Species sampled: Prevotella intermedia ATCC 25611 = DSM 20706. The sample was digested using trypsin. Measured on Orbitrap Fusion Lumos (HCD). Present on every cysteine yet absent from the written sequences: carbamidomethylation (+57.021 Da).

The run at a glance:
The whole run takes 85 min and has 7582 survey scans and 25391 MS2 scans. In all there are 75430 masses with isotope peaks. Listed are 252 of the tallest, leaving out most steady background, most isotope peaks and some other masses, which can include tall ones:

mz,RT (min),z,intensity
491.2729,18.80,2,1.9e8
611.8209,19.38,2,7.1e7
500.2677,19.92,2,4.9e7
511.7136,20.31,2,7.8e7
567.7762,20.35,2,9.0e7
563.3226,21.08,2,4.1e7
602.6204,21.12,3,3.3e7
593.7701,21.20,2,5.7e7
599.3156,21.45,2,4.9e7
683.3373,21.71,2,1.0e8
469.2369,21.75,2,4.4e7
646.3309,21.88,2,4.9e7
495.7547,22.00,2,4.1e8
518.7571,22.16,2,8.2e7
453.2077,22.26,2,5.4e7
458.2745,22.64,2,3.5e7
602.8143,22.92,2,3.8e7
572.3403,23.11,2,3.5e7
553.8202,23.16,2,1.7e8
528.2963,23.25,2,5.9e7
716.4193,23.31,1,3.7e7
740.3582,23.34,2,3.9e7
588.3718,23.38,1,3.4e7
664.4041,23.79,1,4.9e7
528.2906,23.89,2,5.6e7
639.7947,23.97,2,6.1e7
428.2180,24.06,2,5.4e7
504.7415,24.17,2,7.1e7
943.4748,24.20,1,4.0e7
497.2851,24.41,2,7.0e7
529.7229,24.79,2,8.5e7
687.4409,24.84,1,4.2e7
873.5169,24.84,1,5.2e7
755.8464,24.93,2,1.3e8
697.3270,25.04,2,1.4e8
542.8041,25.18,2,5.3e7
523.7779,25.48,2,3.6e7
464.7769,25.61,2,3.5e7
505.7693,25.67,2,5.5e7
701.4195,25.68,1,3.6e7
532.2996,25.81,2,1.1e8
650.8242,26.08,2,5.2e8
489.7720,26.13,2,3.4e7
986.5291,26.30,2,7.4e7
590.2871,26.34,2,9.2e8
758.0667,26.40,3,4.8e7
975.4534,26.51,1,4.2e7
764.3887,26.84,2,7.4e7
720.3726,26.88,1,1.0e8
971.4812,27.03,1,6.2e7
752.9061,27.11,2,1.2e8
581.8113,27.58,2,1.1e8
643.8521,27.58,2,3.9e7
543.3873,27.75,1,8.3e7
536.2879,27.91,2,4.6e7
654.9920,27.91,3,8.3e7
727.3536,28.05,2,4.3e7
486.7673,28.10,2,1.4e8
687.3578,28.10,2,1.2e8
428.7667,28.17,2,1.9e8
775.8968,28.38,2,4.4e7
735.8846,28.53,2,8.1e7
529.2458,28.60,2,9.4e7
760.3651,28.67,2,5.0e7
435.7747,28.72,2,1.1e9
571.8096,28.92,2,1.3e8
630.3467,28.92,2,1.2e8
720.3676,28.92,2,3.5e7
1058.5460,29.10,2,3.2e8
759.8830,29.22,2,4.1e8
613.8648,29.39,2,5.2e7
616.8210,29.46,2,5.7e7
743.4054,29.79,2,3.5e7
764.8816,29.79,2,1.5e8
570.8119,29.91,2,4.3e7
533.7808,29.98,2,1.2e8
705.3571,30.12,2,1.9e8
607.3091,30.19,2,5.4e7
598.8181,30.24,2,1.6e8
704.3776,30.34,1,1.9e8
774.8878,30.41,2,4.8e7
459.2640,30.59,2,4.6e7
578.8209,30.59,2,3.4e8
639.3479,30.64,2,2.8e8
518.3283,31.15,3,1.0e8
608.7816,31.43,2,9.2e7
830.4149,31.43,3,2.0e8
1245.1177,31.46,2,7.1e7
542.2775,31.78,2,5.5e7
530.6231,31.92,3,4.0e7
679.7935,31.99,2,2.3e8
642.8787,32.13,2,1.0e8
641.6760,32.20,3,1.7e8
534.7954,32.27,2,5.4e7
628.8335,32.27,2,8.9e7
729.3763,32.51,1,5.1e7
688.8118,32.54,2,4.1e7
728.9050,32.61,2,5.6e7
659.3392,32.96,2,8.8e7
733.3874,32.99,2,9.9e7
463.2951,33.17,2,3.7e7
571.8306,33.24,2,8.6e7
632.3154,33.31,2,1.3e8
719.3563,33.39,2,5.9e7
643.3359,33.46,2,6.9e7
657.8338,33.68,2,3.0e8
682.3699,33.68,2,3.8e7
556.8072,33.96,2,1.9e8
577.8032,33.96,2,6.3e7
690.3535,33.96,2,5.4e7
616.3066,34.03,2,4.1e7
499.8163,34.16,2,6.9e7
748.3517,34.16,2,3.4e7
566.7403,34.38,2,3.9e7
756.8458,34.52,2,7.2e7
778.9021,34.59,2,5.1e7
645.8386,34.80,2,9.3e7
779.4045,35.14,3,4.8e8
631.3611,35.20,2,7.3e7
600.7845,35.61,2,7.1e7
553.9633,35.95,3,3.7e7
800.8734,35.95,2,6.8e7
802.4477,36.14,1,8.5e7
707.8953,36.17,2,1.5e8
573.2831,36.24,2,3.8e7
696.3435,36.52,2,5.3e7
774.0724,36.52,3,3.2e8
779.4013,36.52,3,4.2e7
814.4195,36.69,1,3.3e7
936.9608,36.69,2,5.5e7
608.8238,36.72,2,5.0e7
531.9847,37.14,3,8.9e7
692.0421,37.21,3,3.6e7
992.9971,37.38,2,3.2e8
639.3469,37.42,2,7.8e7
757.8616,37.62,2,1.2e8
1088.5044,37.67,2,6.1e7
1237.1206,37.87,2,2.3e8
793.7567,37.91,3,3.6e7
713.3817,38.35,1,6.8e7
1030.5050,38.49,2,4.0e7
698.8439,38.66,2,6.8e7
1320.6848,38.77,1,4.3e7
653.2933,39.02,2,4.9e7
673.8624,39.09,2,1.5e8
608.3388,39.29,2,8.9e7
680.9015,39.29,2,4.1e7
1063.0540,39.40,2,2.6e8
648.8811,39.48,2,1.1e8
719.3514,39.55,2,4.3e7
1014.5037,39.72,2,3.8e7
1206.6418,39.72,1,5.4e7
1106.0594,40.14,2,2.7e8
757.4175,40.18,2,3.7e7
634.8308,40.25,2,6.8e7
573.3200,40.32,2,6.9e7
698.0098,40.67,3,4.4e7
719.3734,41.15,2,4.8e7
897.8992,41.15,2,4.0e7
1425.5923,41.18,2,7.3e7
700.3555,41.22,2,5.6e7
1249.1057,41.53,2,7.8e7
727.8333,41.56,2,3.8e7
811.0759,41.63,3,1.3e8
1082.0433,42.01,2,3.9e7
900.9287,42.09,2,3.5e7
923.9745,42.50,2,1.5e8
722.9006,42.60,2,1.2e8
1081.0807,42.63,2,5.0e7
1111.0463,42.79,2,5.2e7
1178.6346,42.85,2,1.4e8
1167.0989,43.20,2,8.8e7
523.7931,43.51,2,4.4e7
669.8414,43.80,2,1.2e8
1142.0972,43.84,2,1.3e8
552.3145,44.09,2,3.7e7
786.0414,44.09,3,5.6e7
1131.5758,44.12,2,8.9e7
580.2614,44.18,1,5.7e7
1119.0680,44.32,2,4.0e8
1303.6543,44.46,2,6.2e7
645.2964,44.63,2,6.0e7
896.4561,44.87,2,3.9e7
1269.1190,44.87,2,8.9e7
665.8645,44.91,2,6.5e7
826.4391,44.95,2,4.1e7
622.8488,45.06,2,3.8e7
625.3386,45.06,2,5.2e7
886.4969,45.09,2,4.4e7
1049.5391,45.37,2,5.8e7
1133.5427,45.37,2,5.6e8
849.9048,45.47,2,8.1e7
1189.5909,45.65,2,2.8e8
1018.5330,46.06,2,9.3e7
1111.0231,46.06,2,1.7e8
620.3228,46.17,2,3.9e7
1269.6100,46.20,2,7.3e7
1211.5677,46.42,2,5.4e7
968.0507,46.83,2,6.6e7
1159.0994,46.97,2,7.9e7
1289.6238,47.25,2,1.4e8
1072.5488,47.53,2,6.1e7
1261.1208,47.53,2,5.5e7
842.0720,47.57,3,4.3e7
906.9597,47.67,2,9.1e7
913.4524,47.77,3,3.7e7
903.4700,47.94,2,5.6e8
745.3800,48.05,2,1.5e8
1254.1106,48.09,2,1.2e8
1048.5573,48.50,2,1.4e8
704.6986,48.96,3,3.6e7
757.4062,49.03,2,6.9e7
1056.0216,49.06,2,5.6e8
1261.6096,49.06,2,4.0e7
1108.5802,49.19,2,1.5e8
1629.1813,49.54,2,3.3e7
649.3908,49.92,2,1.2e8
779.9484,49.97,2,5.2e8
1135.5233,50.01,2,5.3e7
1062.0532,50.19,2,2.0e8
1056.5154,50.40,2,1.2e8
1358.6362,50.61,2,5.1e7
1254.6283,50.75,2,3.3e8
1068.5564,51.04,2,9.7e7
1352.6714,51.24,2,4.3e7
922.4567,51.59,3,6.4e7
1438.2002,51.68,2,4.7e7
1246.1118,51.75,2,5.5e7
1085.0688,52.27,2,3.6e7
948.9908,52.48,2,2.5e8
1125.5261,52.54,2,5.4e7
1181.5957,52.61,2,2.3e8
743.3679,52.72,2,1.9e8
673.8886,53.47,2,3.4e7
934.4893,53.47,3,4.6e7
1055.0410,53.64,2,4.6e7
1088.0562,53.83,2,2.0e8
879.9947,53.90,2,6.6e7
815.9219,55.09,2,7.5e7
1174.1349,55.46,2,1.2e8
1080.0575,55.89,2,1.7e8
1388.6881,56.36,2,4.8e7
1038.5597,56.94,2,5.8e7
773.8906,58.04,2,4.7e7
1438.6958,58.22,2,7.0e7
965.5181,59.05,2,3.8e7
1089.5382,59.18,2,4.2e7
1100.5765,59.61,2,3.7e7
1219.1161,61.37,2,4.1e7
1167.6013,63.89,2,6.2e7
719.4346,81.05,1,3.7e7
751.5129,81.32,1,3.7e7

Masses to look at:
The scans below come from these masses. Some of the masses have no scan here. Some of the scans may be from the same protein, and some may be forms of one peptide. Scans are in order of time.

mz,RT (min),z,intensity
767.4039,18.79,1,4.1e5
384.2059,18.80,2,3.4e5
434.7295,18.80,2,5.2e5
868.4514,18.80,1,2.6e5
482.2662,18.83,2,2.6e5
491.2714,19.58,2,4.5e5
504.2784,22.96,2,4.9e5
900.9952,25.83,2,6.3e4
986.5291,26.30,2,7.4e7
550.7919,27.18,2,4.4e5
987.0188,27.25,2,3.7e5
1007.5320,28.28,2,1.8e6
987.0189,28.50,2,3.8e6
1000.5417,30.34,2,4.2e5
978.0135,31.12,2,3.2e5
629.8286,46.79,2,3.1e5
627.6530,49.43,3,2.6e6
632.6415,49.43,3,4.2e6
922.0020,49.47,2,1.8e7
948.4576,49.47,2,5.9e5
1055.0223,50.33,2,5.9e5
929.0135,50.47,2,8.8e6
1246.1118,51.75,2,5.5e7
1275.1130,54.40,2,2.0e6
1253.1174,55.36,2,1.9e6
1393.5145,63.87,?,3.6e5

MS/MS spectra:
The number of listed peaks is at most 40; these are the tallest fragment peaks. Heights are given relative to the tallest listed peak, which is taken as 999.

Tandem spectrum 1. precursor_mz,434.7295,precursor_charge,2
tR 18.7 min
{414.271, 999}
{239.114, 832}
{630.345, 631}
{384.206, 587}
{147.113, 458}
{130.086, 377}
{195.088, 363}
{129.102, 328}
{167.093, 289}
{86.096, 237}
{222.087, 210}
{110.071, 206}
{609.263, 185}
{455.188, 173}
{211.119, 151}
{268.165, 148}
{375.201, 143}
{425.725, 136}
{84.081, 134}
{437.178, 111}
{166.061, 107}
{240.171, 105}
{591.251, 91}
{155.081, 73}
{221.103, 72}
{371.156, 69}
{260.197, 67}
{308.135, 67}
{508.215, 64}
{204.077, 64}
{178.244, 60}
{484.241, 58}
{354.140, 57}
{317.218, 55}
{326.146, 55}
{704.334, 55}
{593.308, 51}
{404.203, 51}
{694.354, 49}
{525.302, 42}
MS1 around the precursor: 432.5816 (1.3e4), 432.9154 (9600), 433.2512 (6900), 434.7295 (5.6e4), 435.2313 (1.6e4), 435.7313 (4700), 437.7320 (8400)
First choice: THSEPGIK - 99%
From: Elongation factor P (efp, A0A0H5AZ09)
Annotated peaks: 414.271 [y4], 239.114 [b2], 630.345 [y6], 384.206 [y7(2+)], 147.113 [y1], 130.086 [y1-NH3], 129.102 [y1-H2O], 86.096 [imm. L/I], 110.071 [imm. H], 609.263 [b6], 455.188 [b4], 211.119 [a2], 268.165 [int(PGI)], 375.201 [y7-H2O(2+)], 425.725 [precursor-H2O(2+)], 84.081 [imm. K-NH3], 437.178 [b4-H2O], 591.251 [b6-H2O], 155.081 [int(PG)], 221.103 [b2-H2O], 371.156 [int(SEPG)], 260.197 [y2], 308.135 [b3-H2O], 354.140 [int(HSE)], 317.218 [y3], 326.146 [b3], 704.334 [b7-H2O], 525.302 [y5-H2O]

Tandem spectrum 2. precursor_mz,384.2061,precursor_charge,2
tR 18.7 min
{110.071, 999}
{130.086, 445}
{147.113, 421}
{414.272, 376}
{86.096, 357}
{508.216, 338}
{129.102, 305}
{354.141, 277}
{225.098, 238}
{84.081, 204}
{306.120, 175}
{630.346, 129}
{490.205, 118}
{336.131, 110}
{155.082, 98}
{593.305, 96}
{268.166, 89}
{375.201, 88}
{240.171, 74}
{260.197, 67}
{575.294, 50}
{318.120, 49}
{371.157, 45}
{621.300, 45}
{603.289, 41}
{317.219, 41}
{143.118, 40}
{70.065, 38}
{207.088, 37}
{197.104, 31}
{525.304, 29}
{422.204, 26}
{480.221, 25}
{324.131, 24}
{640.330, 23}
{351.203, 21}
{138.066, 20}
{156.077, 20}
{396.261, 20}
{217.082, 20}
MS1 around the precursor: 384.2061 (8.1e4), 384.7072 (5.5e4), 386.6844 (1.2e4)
Relative to scan 1, the neutral mass is about 101.05 Da lighter. The two peak together, so the shorter may have broken off the longer in the ion source. Recurring here: that scan's y1, y2, y3, y4 and y6. Shifted by that mass: scan 1's b3 to 225.098 (b2 here), b4 to 354.141 (b3 here), b6 to 508.216 (b5 here).
First choice: HSEPGIK - 99%
From: Elongation factor P (efp, A0A0H5AZ09)
Annotated peaks: 110.071 [imm. H], 130.086 [y1-NH3], 147.113 [y1], 414.272 [y4], 86.096 [imm. L/I], 508.216 [b5], 129.102 [y1-H2O], 354.141 [b3], 225.098 [b2], 84.081 [imm. K-NH3], 630.346 [y6], 490.205 [b5-H2O], 336.131 [b3-H2O], 155.082 [int(PG)], 593.305 [a6], 268.166 [int(PGI)], 375.201 [precursor-H2O(2+)], 260.197 [y2], 371.157 [int(SEPG)], 621.300 [b6], 603.289 [b6-H2O], 317.219 [y3], 70.065 [imm. P], 207.088 [b2-H2O], 197.104 [a2], 525.304 [y5-H2O], 480.221 [a5], 396.261 [y4-H2O], 217.082 [int(SE)]

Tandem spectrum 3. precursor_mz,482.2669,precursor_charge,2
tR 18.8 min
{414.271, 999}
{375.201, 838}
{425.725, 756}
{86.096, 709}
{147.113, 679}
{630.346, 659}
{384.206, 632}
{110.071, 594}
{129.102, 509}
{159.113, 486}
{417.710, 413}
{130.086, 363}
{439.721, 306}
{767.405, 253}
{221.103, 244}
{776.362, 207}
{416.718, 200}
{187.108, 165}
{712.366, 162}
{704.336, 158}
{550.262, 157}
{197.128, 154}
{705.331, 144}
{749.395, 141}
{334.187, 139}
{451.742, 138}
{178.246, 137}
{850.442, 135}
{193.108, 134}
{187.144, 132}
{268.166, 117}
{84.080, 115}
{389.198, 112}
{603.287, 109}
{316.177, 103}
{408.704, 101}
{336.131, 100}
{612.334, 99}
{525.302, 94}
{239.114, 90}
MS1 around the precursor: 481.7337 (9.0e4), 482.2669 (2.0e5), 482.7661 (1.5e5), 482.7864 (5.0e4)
Relative to scan 1, the neutral mass is about 95.07 Da heavier. The two peak together, so the shorter may have broken off the longer in the ion source. The peaks in common include scan 1's y1, y4, y6 and y7(2+). Moved by the same mass: scan 1's b2 to 334.187 (b3 here), b4 to 550.262 (b5 here), b6 to 704.336 (b7 here).
First choice: IT[-18.0106]HSEPGIK - 90%
From: Elongation factor P (efp, A0A0H5AZ09)
Annotated peaks: 414.271 [y4], 375.201 [y7-H2O(2+)], 425.725 [y8(2+)], 86.096 [imm. L/I], 147.113 [y1], 630.346 [y6], 384.206 [y7(2+)], 110.071 [imm. H], 129.102 [y1-H2O], 130.086 [y1-NH3], 767.405 [y7], 221.103 [int(T[-18.0106]H)], 416.718 [y8-H2O(2+)], 704.336 [b7], 550.262 [b5], 197.128 [b2], 749.395 [y7-H2O], 334.187 [b3], 850.442 [y8], 193.108 [int(T[-18.0106]H-CO)], 268.166 [int(PGI)], 84.080 [imm. K-NH3], 316.177 [b3-H2O], 612.334 [y6-H2O], 525.302 [y5-H2O]

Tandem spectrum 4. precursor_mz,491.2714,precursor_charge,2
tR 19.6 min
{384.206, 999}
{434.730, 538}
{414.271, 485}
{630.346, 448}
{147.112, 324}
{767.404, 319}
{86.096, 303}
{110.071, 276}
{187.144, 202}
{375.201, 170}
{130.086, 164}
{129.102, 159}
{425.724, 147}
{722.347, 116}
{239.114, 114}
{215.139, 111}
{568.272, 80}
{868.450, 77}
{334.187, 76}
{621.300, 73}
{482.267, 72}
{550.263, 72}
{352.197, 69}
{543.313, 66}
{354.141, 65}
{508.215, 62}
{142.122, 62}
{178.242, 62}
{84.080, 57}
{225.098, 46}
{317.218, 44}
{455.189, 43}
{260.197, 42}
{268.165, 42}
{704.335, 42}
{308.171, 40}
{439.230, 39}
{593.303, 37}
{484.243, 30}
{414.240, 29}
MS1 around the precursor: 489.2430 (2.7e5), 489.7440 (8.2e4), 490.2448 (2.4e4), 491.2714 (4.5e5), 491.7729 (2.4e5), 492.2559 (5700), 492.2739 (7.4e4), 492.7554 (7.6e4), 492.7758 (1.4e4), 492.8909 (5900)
Against scan 3, the neutral mass is about 18.01 Da heavier. Recurring here: scan 3's y1, y4, y6, y7 and y7(2+). Shifted by that mass: scan 3's b2 to 215.139, b3 to 352.197, b5 to 568.272, b7 to 722.347, y8 to 868.450.
First choice: ITHSEPGIK - 99%
From: Elongation factor P (efp, A0A0H5AZ09)
Annotated peaks: 384.206 [y7(2+)], 434.730 [y8(2+)], 414.271 [y4], 630.346 [y6], 147.112 [y1], 767.404 [y7], 86.096 [imm. L/I], 110.071 [imm. H], 187.144 [a2], 375.201 [y7-H2O(2+)], 130.086 [y1-NH3], 129.102 [y1-H2O], 425.724 [y8-H2O(2+)], 722.347 [b7], 239.114 [int(TH)], 215.139 [b2], 568.272 [b5], 868.450 [y8], 334.187 [b3-H2O], 482.267 [precursor-H2O(2+)], 550.263 [b5-H2O], 352.197 [b3], 543.313 [y5], 354.141 [int(HSE)], 84.080 [imm. K-NH3], 225.098 [int(HS)], 317.218 [y3], 455.189 [int(THSE)], 260.197 [y2], 268.165 [int(PGI)], 704.335 [b7-H2O], 439.230 [b4]

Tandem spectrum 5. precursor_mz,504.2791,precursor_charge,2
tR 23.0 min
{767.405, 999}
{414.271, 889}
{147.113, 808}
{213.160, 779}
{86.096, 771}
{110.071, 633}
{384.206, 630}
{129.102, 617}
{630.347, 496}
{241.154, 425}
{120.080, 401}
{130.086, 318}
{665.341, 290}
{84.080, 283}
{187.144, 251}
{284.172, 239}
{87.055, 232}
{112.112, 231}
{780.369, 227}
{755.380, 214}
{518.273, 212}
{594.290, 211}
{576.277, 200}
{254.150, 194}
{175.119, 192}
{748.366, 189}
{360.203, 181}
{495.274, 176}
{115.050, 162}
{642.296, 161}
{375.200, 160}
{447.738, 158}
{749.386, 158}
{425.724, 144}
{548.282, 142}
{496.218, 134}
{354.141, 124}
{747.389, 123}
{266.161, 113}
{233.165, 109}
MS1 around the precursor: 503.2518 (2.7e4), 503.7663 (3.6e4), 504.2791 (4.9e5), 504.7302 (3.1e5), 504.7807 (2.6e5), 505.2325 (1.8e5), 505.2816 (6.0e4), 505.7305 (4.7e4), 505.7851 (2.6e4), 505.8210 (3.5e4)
Against scan 4, this peptide measures about 26.02 Da heavier. The peaks in common include scan 4's y1, y4, y6, y7 and y7(2+). Moved by the same mass: that scan's b2 to 241.154, b5 to 594.290, b7 to 748.366.
First choice: [+26.0157]-ITHSEPGIK - 60%; alternatively another sequence or form - 40%
From: Elongation factor P (efp, A0A0H5AZ09), if the peptide is right
Annotated peaks: 767.405 [y7], 414.271 [y4], 147.113 [y1], 213.160 [a2], 86.096 [imm. L/I], 110.071 [imm. H], 384.206 [y7(2+)], 129.102 [y1-H2O], 630.347 [y6], 241.154 [b2], 130.086 [y1-NH3], 84.080 [imm. K-NH3], 112.112 [a1], 594.290 [b5], 576.277 [b5-H2O], 748.366 [b7], 360.203 [b3-H2O], 495.274 [precursor-H2O(2+)], 375.200 [y7-H2O(2+)], 425.724 [y8-H2O(2+)], 354.141 [int(HSE)]

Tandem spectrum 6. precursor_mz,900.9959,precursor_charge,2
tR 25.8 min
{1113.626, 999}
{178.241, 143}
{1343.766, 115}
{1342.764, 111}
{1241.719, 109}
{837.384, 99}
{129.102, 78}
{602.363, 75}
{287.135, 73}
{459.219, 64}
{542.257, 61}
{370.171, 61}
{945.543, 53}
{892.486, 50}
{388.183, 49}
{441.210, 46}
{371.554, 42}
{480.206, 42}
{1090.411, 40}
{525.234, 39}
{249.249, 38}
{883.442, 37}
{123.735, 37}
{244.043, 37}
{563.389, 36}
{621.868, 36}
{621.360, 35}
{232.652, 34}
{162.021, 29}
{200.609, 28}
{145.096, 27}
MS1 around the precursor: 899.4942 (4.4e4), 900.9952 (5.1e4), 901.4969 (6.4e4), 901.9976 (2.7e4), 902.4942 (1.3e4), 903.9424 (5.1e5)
First choice: TATNATKPATLETGAVVR - 90%
From: Elongation factor P (efp, A0A0H5AZ09)
Annotated peaks: 1113.626 [y11], 1343.766 [y13 iso1], 1342.764 [y13], 1241.719 [y12], 602.363 [y6], 287.135 [int(ATN)], 459.219 [b5], 542.257 [b6-H2O], 370.171 [b4-H2O], 945.543 [y9], 892.486 [precursor-NH3(2+)], 388.183 [b4], 441.210 [b5-H2O], 621.360 [y12(2+)], 145.096 [a2]

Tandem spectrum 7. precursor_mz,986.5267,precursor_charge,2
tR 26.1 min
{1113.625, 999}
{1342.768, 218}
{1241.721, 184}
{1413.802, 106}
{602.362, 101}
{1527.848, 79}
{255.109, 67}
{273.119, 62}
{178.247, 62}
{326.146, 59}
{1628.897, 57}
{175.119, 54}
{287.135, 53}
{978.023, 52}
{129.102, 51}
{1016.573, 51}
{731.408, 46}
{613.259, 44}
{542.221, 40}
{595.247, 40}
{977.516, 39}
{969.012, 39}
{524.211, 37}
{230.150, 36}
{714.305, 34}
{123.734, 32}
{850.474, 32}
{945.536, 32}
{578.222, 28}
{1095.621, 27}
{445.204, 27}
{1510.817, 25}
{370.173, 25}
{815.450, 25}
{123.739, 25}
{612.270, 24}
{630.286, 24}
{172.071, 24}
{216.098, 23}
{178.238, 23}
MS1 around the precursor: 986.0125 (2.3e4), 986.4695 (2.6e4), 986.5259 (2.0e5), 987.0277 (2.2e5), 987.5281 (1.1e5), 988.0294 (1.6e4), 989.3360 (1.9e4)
Compared with scan 6, this peptide measures about 171.06 Da heavier. Shared peaks include that scan's y6, y9, y11, y12 and y13. Shifted by that mass: that scan's b5 to 630.286 (b7 here).
First choice: GNTATNATKPATLETGAVVR - 99%
From: Elongation factor P (efp, A0A0H5AZ09)
Annotated peaks: 1113.625 [y11], 1342.768 [y13], 1241.721 [y12], 1413.802 [y14], 602.362 [y6], 1527.848 [y15], 255.109 [b3-H2O], 273.119 [b3], 326.146 [b4-H2O], 1628.897 [y16], 175.119 [y1], 287.135 [int(NTA)], 978.023 [precursor-H2O(2+) iso1], 1016.573 [y10], 731.408 [y7], 613.259 [b7-NH3], 542.221 [b6-NH3], 977.516 [precursor-H2O(2+)], 230.150 [int(TK)], 714.305 [b8-NH3], 850.474 [y17(2+)], 945.536 [y9], 1095.621 [y11-H2O], 445.204 [b5], 1510.817 [y15-NH3], 612.270 [b7-H2O], 630.286 [b7], 172.071 [b2], 216.098 [int(NT)]

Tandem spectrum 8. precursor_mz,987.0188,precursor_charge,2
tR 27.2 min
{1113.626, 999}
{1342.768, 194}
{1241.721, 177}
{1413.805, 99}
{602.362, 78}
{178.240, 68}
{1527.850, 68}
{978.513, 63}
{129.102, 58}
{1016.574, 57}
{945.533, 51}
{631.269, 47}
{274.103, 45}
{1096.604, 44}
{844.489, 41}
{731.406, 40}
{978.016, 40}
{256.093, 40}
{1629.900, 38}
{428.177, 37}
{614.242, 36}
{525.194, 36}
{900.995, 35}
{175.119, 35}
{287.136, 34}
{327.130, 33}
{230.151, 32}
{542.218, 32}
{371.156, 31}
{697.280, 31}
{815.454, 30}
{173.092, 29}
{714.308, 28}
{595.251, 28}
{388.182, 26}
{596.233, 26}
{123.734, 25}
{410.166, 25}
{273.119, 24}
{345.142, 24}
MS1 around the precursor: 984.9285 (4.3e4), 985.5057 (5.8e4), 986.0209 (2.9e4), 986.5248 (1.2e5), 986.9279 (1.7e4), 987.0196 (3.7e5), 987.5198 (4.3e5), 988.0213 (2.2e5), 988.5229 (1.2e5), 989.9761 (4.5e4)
Compared with scan 7, the neutral mass is about 0.98 Da heavier. The peaks in common include that scan's y7, y9, y10, y11, y12, y13, y14 and y15. Moved by the same mass: that scan's b3 to 274.103, b7 to 631.269.
First choice: GN[+0.9840]TATNATKPATLETGAVVR - 95%
From: Elongation factor P (efp, A0A0H5AZ09)
Annotated peaks: 1113.626 [y11], 1342.768 [y13], 1241.721 [y12], 1413.805 [y14], 602.362 [y6], 1527.850 [y15], 978.513 [precursor-NH3(2+)], 1016.574 [y10], 945.533 [y9], 631.269 [b7], 274.103 [b3], 1096.604 [y11-NH3], 844.489 [y8], 731.406 [y7], 978.016 [precursor-H2O(2+)], 256.093 [b3-H2O], 428.177 [b5-H2O], 614.242 [b7-NH3], 900.995 [y18(2+)], 175.119 [y1], 287.136 [int(ATN)], 327.130 [b4-H2O], 230.151 [int(TK)], 542.218 [b6-H2O], 173.092 [int(TA)], 714.308 [b8-H2O], 388.182 [int(TATN)], 345.142 [b4]

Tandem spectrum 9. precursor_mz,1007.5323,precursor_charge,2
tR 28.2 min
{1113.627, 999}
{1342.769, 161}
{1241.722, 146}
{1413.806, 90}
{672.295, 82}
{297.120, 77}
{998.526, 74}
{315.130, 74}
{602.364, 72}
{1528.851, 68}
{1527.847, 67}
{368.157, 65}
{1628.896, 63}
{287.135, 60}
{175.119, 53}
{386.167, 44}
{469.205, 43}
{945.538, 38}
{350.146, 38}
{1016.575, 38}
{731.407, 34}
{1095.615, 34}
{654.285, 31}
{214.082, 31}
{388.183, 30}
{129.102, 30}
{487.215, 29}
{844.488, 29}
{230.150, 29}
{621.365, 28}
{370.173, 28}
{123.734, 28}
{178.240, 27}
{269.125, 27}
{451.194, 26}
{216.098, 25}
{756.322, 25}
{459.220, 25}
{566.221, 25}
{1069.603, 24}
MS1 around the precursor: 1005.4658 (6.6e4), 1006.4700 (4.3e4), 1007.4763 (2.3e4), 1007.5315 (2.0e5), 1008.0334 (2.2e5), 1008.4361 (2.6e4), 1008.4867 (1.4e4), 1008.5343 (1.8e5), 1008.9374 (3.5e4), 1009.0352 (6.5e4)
Relative to scan 7, the neutral mass is about 42.01 Da heavier. Recurring here: that scan's y9, y10, y11, y12, y13, y14, y15 and y16. Moved by the same mass: scan 7's b2 to 214.082, b3 to 315.130, b5 to 487.215, b7 to 672.295.
First choice: [+42.0106]-GNTATNATKPATLETGAVVR - 85%; alternatively another sequence or form - 15%
From: Elongation factor P (efp, A0A0H5AZ09)
Annotated peaks: 1113.627 [y11], 1342.769 [y13], 1241.722 [y12], 1413.806 [y14], 672.295 [b7], 297.120 [b3-H2O], 998.526 [precursor-H2O(2+)], 315.130 [b3], 602.364 [y6], 1528.851 [y15 iso1], 1527.847 [y15], 368.157 [b4-H2O], 1628.896 [y16], 287.135 [a3], 175.119 [y1], 386.167 [b4], 469.205 [b5-H2O], 945.538 [y9], 1016.575 [y10], 731.407 [y7], 1095.615 [y11-H2O], 654.285 [b7-H2O], 214.082 [b2], 388.183 [int(NTAT)], 487.215 [b5], 844.488 [y8], 230.150 [int(TK)], 621.365 [y12(2+)], 216.098 [int(NT)], 756.322 [b8-NH3], 459.220 [a5]

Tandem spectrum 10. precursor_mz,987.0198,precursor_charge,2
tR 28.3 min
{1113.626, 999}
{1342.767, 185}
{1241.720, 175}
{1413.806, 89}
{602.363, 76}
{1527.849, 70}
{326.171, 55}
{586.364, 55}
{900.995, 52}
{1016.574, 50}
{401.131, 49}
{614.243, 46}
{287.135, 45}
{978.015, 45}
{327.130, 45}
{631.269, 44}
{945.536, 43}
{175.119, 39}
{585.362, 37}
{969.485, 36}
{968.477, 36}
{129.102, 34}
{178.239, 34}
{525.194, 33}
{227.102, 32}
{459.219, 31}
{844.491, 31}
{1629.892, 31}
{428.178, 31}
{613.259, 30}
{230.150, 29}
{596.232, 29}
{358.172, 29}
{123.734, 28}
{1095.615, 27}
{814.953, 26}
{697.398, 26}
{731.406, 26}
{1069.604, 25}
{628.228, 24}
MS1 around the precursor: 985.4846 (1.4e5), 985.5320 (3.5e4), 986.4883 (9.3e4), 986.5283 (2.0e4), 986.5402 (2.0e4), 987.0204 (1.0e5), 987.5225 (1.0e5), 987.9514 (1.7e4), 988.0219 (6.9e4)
The same precursor as scan 8. The peaks in common include that scan's y9, y10, y11, y12, y13, y14, y15 and y18(2+).
First choice: GN[+0.9840]TATNATKPATLETGAVVR - 98%
From: Elongation factor P (efp, A0A0H5AZ09)
Annotated peaks: 1113.626 [y11], 1342.767 [y13], 1241.720 [y12], 1413.806 [y14], 602.363 [y6], 1527.849 [y15], 900.995 [y18(2+)], 1016.574 [y10], 614.243 [b7-NH3], 287.135 [int(ATN)], 978.015 [precursor-H2O(2+)], 327.130 [b4-H2O], 631.269 [b7], 945.536 [y9], 175.119 [y1], 844.491 [y8], 428.178 [b5-H2O], 613.259 [b7-H2O], 230.150 [int(TK)], 358.172 [int(ATNA)], 1095.615 [y11-H2O], 814.953 [y16(2+)], 731.406 [y7]

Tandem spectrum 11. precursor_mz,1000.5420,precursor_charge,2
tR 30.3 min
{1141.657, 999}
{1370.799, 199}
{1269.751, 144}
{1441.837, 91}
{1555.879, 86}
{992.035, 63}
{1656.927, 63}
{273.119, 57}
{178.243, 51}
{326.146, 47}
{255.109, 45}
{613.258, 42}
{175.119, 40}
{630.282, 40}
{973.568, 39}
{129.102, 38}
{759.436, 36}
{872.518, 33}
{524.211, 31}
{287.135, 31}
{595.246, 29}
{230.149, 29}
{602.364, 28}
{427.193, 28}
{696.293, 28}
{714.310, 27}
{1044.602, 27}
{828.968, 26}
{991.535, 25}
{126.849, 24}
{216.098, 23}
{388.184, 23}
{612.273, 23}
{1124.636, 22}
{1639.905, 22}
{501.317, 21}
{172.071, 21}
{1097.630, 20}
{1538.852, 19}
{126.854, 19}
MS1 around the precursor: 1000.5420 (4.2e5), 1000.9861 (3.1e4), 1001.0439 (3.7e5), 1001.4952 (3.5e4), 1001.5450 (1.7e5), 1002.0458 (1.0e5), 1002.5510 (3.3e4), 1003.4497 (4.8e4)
First choice: not identified

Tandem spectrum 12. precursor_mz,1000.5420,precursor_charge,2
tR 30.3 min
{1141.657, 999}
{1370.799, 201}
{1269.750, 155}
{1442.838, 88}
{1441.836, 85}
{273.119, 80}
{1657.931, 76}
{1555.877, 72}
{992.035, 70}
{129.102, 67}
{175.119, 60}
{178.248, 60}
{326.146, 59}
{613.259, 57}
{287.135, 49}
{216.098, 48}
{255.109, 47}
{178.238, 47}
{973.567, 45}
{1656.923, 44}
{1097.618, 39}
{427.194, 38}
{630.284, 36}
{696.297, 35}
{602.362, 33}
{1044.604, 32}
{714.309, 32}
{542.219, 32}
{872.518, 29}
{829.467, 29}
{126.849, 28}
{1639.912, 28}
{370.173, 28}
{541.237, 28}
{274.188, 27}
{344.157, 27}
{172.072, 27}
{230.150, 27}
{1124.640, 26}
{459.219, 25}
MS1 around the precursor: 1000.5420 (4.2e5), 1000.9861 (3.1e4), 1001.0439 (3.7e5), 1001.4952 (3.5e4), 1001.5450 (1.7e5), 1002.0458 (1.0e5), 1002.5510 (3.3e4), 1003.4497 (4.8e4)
First choice: unknown

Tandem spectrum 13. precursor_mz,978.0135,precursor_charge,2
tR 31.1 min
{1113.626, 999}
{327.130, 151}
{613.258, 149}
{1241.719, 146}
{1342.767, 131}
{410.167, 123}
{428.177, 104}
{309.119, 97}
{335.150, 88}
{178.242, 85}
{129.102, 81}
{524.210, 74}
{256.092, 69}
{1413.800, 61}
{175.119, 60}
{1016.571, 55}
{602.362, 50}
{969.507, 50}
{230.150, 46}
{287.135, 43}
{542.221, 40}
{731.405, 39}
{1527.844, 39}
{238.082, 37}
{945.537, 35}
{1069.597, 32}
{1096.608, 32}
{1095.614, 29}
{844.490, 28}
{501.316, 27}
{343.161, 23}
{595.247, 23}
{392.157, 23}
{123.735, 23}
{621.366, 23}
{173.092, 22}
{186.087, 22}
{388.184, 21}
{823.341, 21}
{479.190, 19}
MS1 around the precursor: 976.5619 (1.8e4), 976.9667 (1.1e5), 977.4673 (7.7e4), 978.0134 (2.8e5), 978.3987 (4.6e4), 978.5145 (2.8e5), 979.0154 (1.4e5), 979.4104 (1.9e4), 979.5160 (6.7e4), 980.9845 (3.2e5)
Relative to scan 7, the neutral mass is about 17.03 Da lighter. Shared peaks include that scan's y7, y9, y10, y11, y12, y13, y14 and y15. Shifted by that mass: that scan's b3 to 256.092, b5 to 428.177, b7 to 613.258.
First choice: GN[-17.0265]TATNATKPATLETGAVVR - 70%; alternatively another sequence or form - 30%
From: Elongation factor P (efp, A0A0H5AZ09), if the peptide is right
Annotated peaks: 1113.626 [y11], 327.130 [b4], 613.258 [b7], 1241.719 [y12], 1342.767 [y13], 410.167 [b5-H2O], 428.177 [b5], 309.119 [b4-H2O], 524.210 [b6-H2O], 256.092 [b3], 1413.800 [y14], 175.119 [y1], 1016.571 [y10], 602.362 [y6], 969.507 [precursor-NH3(2+)], 230.150 [int(TK)], 287.135 [int(ATN)], 542.221 [b6], 731.405 [y7], 1527.844 [y15], 238.082 [b3-H2O], 945.537 [y9], 1096.608 [y11-NH3], 1095.614 [y11-H2O], 844.490 [y8], 501.316 [y5], 595.247 [b7-H2O], 621.366 [y12(2+)], 173.092 [int(TA)], 186.087 [int(NA)], 388.184 [int(TATN)]

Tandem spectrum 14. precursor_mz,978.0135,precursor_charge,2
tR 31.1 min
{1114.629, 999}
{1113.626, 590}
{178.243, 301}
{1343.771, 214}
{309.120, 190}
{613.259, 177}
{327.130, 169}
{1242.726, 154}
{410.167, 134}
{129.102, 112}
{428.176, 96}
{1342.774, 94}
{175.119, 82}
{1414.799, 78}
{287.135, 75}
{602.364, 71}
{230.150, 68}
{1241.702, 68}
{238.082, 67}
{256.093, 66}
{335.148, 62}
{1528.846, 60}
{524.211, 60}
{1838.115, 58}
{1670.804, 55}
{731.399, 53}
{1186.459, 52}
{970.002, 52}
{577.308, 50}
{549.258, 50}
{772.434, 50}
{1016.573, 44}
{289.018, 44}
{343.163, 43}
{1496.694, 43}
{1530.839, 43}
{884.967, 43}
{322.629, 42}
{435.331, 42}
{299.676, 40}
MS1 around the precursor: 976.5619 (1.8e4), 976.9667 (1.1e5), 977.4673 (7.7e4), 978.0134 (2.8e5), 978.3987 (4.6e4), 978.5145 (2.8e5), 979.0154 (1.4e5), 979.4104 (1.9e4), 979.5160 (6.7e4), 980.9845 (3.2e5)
Against scan 7, the neutral mass is about 17.03 Da lighter. Shared peaks include scan 7's y1, y6, y7, y10, y11 and y13. Shifted by that mass: scan 7's b3 to 256.093, b5 to 428.176, b7 to 613.259.
First choice: GN[-17.0265]TATNATKPATLETGAVVR - 70%; alternatively another sequence or form - 30%
From: Elongation factor P (efp, A0A0H5AZ09), if the peptide is right
Annotated peaks: 1113.626 [y11], 309.120 [b4-H2O], 613.259 [b7], 327.130 [b4], 410.167 [b5-H2O], 428.176 [b5], 1342.774 [y13], 175.119 [y1], 287.135 [int(ATN)], 602.364 [y6], 230.150 [int(TK)], 238.082 [b3-H2O], 256.093 [b3], 524.211 [b6-H2O], 731.399 [y7], 1016.573 [y10]

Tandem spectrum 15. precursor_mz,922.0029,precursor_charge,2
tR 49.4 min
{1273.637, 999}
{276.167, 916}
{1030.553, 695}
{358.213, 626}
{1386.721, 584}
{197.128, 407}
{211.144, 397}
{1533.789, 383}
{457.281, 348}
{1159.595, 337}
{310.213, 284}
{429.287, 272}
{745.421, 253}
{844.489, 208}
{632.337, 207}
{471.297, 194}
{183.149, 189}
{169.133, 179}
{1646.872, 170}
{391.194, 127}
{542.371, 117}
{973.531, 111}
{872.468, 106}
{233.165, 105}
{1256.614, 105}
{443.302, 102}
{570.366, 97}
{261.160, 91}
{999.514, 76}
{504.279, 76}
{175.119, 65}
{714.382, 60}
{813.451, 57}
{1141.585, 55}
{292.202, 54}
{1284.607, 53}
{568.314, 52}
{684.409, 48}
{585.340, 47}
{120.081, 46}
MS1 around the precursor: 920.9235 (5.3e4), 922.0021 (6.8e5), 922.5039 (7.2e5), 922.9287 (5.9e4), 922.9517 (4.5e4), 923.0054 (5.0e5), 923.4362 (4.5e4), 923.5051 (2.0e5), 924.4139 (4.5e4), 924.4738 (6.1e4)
First choice: VPLFINEGEVIQIDTR - 99%
From: Elongation factor P (efp, A0A0H5AZ09)
Annotated peaks: 1273.637 [y11], 276.167 [y2], 1030.553 [y9], 358.213 [int(PLF)], 1386.721 [y12], 197.128 [b2], 211.144 [int(PL)], 1533.789 [y13], 457.281 [b4], 1159.595 [y10], 310.213 [b3], 429.287 [a4], 745.421 [y6], 844.489 [y7], 632.337 [y5], 471.297 [int(PLFI)], 183.149 [int(PL-CO)], 169.133 [a2], 1646.872 [y14], 391.194 [y3], 542.371 [a5], 973.531 [y8], 872.468 [y15(2+)], 233.165 [int(LF-CO)], 1256.614 [y11-NH3], 570.366 [b5], 261.160 [int(LF)], 999.514 [b9], 504.279 [y4], 175.119 [y1], 714.382 [int(PLFINE)], 813.451 [b7], 1141.585 [y10-H2O], 292.202 [b3-H2O], 684.409 [b6], 585.340 [int(PLFIN)], 120.081 [imm. F]

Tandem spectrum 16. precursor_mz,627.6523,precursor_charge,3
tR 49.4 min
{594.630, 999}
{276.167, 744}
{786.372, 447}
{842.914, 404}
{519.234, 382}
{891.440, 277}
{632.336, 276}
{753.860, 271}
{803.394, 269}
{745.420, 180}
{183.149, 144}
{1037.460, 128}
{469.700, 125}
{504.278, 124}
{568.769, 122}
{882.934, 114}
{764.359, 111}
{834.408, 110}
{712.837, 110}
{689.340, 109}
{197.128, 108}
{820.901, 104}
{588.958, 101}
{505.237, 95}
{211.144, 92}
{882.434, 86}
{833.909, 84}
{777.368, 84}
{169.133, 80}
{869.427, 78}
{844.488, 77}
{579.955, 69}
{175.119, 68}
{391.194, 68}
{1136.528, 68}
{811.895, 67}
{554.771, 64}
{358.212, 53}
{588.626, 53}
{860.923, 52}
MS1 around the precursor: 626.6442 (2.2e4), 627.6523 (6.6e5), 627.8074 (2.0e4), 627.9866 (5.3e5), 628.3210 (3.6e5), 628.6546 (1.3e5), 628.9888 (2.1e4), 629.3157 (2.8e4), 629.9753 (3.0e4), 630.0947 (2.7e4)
Relative to scan 15, the neutral mass is about 37.94 Da heavier. Shared peaks include scan 15's b2, y1, y2, y3, y4, y5, y6 and y7. Moved by the same mass, divided by the ion's charge: scan 15's b9 to 1037.460, y15(2+) to 891.440.
First choice: VPLFINEGEVIQIDTR + a calcium ion in place of two protons (+37.947 Da) (site open) - 90%
From: Elongation factor P (efp, A0A0H5AZ09)
Annotated peaks: 594.630 [y15(3+)], 276.167 [y2], 786.372 [y13(2+)], 842.914 [y14(2+)], 891.440 [y15(2+)], 632.336 [y5], 745.420 [y6], 183.149 [int(PL-CO)], 1037.460 [b9], 504.278 [y4], 882.934 [y15-NH3(2+)], 834.408 [y14-NH3(2+)], 712.837 [y12(2+)], 197.128 [b2], 211.144 [int(PL)], 882.434 [y15-H2O(2+)], 833.909 [y14-H2O(2+)], 777.368 [y13-H2O(2+)], 169.133 [a2], 844.488 [y7], 175.119 [y1], 391.194 [y3], 1136.528 [b10], 358.212 [int(PLF)]

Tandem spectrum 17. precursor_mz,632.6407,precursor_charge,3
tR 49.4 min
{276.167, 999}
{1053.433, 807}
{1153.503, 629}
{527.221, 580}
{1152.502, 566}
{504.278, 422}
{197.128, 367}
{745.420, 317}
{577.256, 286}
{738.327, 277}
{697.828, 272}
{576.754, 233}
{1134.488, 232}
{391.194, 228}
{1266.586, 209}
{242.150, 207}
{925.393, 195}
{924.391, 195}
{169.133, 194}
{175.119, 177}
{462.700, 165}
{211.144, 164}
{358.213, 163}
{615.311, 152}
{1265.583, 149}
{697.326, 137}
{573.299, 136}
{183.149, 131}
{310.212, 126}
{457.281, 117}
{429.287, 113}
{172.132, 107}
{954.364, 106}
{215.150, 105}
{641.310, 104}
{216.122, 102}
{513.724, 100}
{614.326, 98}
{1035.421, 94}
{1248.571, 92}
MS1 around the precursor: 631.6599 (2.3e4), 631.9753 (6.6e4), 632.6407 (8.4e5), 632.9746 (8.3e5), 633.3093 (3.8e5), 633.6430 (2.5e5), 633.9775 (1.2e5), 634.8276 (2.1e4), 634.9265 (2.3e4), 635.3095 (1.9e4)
Compared with scan 15, this peptide measures about 52.91 Da heavier. The peaks in common include scan 15's b2, b3, b4, y1, y2, y3, y4 and y6.
First choice: VPLFINEGEVIQIDTR, carrying an iron(III) ion in place of three protons (+52.911 Da) at an undetermined site - 90%
From: Elongation factor P (efp, A0A0H5AZ09)
Annotated peaks: 276.167 [y2], 504.278 [y4], 197.128 [b2], 745.420 [y6], 391.194 [y3], 169.133 [a2], 175.119 [y1], 358.213 [int(PLF)], 615.311 [y5-NH3], 310.212 [b3], 457.281 [b4], 429.287 [a4], 513.724 [y8(2+)], 614.326 [y5-H2O]

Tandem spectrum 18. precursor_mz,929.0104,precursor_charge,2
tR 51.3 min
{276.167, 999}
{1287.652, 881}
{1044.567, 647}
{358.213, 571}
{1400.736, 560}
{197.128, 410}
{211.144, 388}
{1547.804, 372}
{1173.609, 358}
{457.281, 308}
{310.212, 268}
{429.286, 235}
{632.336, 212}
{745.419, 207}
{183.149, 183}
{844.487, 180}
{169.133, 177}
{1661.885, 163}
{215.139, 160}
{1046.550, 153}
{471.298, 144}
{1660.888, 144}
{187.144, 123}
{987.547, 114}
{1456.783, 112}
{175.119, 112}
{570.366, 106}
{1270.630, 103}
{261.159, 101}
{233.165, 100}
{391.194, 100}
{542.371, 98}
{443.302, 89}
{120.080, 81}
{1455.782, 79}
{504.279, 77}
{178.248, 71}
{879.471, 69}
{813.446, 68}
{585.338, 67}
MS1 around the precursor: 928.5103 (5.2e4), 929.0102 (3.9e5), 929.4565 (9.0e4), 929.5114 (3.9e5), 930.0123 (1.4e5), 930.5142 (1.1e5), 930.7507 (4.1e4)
Relative to scan 15, the neutral mass is about 14.02 Da heavier. The peaks in common include scan 15's b7, y1, y2, y3, y4, y5, y6 and y7. Shifted by that mass: scan 15's y8 to 987.547, y9 to 1044.567, y10 to 1173.609, y11 to 1287.652, y12 to 1400.736.
First choice: VPLFINEGE[+14.0157]VIQIDTR - 90%
From: Elongation factor P (efp, A0A0H5AZ09)
Annotated peaks: 276.167 [y2], 1287.652 [y11], 1044.567 [y9], 358.213 [int(PLF)], 1400.736 [y12], 197.128 [b2], 211.144 [int(PL)], 1547.804 [y13], 1173.609 [y10], 457.281 [b4], 310.212 [b3], 429.286 [a4], 632.336 [y5], 745.419 [y6], 183.149 [int(PL-CO)], 844.487 [y7], 169.133 [a2], 1661.885 [y14 iso1], 471.298 [int(PLFI)], 1660.888 [y14], 987.547 [y8], 175.119 [y1], 570.366 [b5], 1270.630 [y11-NH3], 261.159 [int(LF)], 233.165 [int(LF-CO)], 391.194 [y3], 542.371 [a5], 120.080 [imm. F], 504.279 [y4], 879.471 [y15(2+)], 813.446 [b7], 585.338 [int(PLFIN)]

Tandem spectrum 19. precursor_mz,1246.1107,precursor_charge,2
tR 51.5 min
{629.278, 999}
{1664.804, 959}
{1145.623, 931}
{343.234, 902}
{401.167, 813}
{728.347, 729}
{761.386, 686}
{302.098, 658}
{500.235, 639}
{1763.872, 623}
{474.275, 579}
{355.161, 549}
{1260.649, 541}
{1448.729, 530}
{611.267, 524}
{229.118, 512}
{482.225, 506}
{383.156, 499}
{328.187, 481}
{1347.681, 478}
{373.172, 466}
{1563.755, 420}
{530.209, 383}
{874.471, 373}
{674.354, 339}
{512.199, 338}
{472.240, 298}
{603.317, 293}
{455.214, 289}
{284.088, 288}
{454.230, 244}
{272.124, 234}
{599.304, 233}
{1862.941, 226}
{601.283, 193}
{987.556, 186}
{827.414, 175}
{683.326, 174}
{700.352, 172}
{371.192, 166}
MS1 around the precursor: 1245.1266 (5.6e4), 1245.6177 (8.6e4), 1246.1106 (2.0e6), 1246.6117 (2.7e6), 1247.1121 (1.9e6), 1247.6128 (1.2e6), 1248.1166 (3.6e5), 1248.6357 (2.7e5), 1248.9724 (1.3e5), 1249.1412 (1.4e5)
First choice: EGDVVEVVTDTSDGTILSAEMPVK - 99%
From: Elongation factor P (efp, A0A0H5AZ09)
Annotated peaks: 629.278 [b6], 1664.804 [y16], 1145.623 [y11], 343.234 [y3], 401.167 [b4], 728.347 [b7], 761.386 [y7], 302.098 [b3], 500.235 [b5], 1763.872 [y17], 474.275 [y4], 1260.649 [y12], 1448.729 [y14], 611.267 [b6-H2O], 229.118 [int(VE)], 482.225 [b5-H2O], 383.156 [b4-H2O], 328.187 [int(VVE)], 1347.681 [y13], 373.172 [a4], 1563.755 [y15], 874.471 [y8], 674.354 [y6], 472.240 [a5], 603.317 [y5], 284.088 [b3-H2O], 272.124 [int(GDV)], 1862.941 [y18], 601.283 [a6], 987.556 [y9], 827.414 [b8], 700.352 [a7], 371.192 [int(GDVV)]

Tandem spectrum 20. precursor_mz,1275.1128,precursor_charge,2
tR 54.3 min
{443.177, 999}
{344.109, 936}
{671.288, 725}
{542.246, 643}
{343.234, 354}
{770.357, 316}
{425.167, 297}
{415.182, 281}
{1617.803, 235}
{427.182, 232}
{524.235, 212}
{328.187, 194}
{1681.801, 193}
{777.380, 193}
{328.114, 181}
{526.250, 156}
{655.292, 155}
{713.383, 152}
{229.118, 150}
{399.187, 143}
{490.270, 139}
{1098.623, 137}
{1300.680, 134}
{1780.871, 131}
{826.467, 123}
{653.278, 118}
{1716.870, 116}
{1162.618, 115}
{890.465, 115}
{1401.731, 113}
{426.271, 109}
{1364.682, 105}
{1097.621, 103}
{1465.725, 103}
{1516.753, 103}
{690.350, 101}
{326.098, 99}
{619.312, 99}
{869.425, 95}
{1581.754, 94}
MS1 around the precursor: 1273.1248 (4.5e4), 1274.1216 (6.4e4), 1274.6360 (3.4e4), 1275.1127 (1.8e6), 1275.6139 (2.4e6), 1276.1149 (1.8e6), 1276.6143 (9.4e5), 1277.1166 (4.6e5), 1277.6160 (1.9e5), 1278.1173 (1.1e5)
First choice: [+42.0106]-EGDVVEVVTDTSDGTILSAEM[+15.9949]PVK - 90%
From: Elongation factor P (efp, A0A0H5AZ09)
Annotated peaks: 443.177 [b4], 344.109 [b3], 671.288 [b6], 542.246 [b5], 343.234 [y3], 770.357 [b7], 425.167 [b4-H2O], 415.182 [a4], 524.235 [b5-H2O], 328.187 [int(VVE)], 777.380 [y7], 713.383 [y7-CH4SO], 229.118 [int(VE)], 490.270 [y4], 1098.623 [y11-CH4SO iso1], 826.467 [y8-CH4SO], 653.278 [b6-H2O], 890.465 [y8], 426.271 [y4-CH4SO], 1097.621 [y11-CH4SO], 690.350 [y6], 326.098 [b3-H2O], 619.312 [y5], 869.425 [b8]

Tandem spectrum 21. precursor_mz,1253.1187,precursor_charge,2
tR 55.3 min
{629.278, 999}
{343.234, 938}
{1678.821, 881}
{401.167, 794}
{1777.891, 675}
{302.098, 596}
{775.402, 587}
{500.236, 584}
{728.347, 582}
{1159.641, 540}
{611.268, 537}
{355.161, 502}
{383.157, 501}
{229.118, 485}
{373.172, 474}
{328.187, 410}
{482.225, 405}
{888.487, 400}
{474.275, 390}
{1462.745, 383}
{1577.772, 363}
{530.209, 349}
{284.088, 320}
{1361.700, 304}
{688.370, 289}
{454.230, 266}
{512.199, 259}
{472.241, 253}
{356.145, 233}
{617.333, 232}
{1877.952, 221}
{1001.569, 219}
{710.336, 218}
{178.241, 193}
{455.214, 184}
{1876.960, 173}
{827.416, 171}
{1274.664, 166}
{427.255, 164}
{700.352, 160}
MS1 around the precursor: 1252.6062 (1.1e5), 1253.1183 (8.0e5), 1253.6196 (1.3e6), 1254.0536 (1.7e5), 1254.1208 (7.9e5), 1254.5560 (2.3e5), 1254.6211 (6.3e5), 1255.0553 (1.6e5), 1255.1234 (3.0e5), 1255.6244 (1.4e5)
Against scan 19, this peptide measures about 14.02 Da heavier. The peaks in common include scan 19's b3, b4, b5, b6, b7, b8, y3 and y4. Shifted by that mass: scan 19's y5 to 617.333, y6 to 688.370, y7 to 775.402, y8 to 888.487, y9 to 1001.569.
First choice: EGDVVEVVTDTSDGTILSAE[+14.0157]MPVK - 90%
From: Elongation factor P (efp, A0A0H5AZ09)
Annotated peaks: 629.278 [b6], 343.234 [y3], 1678.821 [y16], 401.167 [b4], 1777.891 [y17], 302.098 [b3], 775.402 [y7], 500.236 [b5], 728.347 [b7], 1159.641 [y11], 611.268 [b6-H2O], 383.157 [b4-H2O], 229.118 [int(VE)], 373.172 [a4], 328.187 [int(VVE)], 482.225 [b5-H2O], 888.487 [y8], 474.275 [y4], 1462.745 [y14], 1577.772 [y15], 284.088 [b3-H2O], 1361.700 [y13], 688.370 [y6], 472.241 [a5], 617.333 [y5], 1877.952 [y18 iso1], 1001.569 [y9], 710.336 [b7-H2O], 1876.960 [y18], 827.416 [b8], 1274.664 [y12], 427.255 [int(VVEV)], 700.352 [a7]

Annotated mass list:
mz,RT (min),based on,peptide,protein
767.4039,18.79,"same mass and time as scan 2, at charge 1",HSEPGIK,efp
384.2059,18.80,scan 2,HSEPGIK,efp
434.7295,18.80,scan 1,THSEPGIK,efp
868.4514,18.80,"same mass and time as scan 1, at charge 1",THSEPGIK,efp
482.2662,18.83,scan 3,IT[-18.0106]HSEPGIK,efp
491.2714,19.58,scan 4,ITHSEPGIK,efp
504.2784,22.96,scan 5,[+26.0157]-ITHSEPGIK (uncertain),"efp, if the peptide is right"
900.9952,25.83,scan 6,TATNATKPATLETGAVVR,efp
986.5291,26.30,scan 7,GNTATNATKPATLETGAVVR,efp
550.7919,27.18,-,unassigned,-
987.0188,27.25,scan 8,GN[+0.9840]TATNATKPATLETGAVVR,efp
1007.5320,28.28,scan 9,[+42.0106]-GNTATNATKPATLETGAVVR,efp
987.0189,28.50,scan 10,GN[+0.9840]TATNATKPATLETGAVVR,efp
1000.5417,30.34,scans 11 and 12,unassigned,-
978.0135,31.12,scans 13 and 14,GN[-17.0265]TATNATKPATLETGAVVR (uncertain),"efp, if the peptide is right"
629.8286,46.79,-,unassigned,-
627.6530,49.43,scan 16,VPLFINEGEVIQIDTR with a calcium ion in place of two protons (+37.947 Da); the site is not settled,efp
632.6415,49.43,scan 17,"VPLFINEGEVIQIDTR, carrying an iron(III) ion in place of three protons (+52.911 Da) at an undetermined site",efp
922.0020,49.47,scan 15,VPLFINEGEVIQIDTR,efp
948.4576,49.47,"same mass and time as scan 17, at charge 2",VPLFINEGEVIQIDTR with an iron(III) ion in place of three protons (+52.911 Da) (unlocalised),efp
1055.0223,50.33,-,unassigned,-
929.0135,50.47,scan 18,VPLFINEGE[+14.0157]VIQIDTR,efp
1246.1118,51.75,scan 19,EGDVVEVVTDTSDGTILSAEMPVK,efp
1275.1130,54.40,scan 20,[+42.0106]-EGDVVEVVTDTSDGTILSAEM[+15.9949]PVK,efp
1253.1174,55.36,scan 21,EGDVVEVVTDTSDGTILSAE[+14.0157]MPVK,efp
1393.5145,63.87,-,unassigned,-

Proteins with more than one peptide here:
- Scans 1, 2, 3, 4, 6, 7, 8, 9, 10, 15, 16, 17, 18, 19, 20 and 21: 7 peptides of Elongation factor P (efp, A0A0H5AZ09). These scans cover residues 106-129 and 134-178 of its 188 residues. Scans 5, 13 and 14 may belong here too.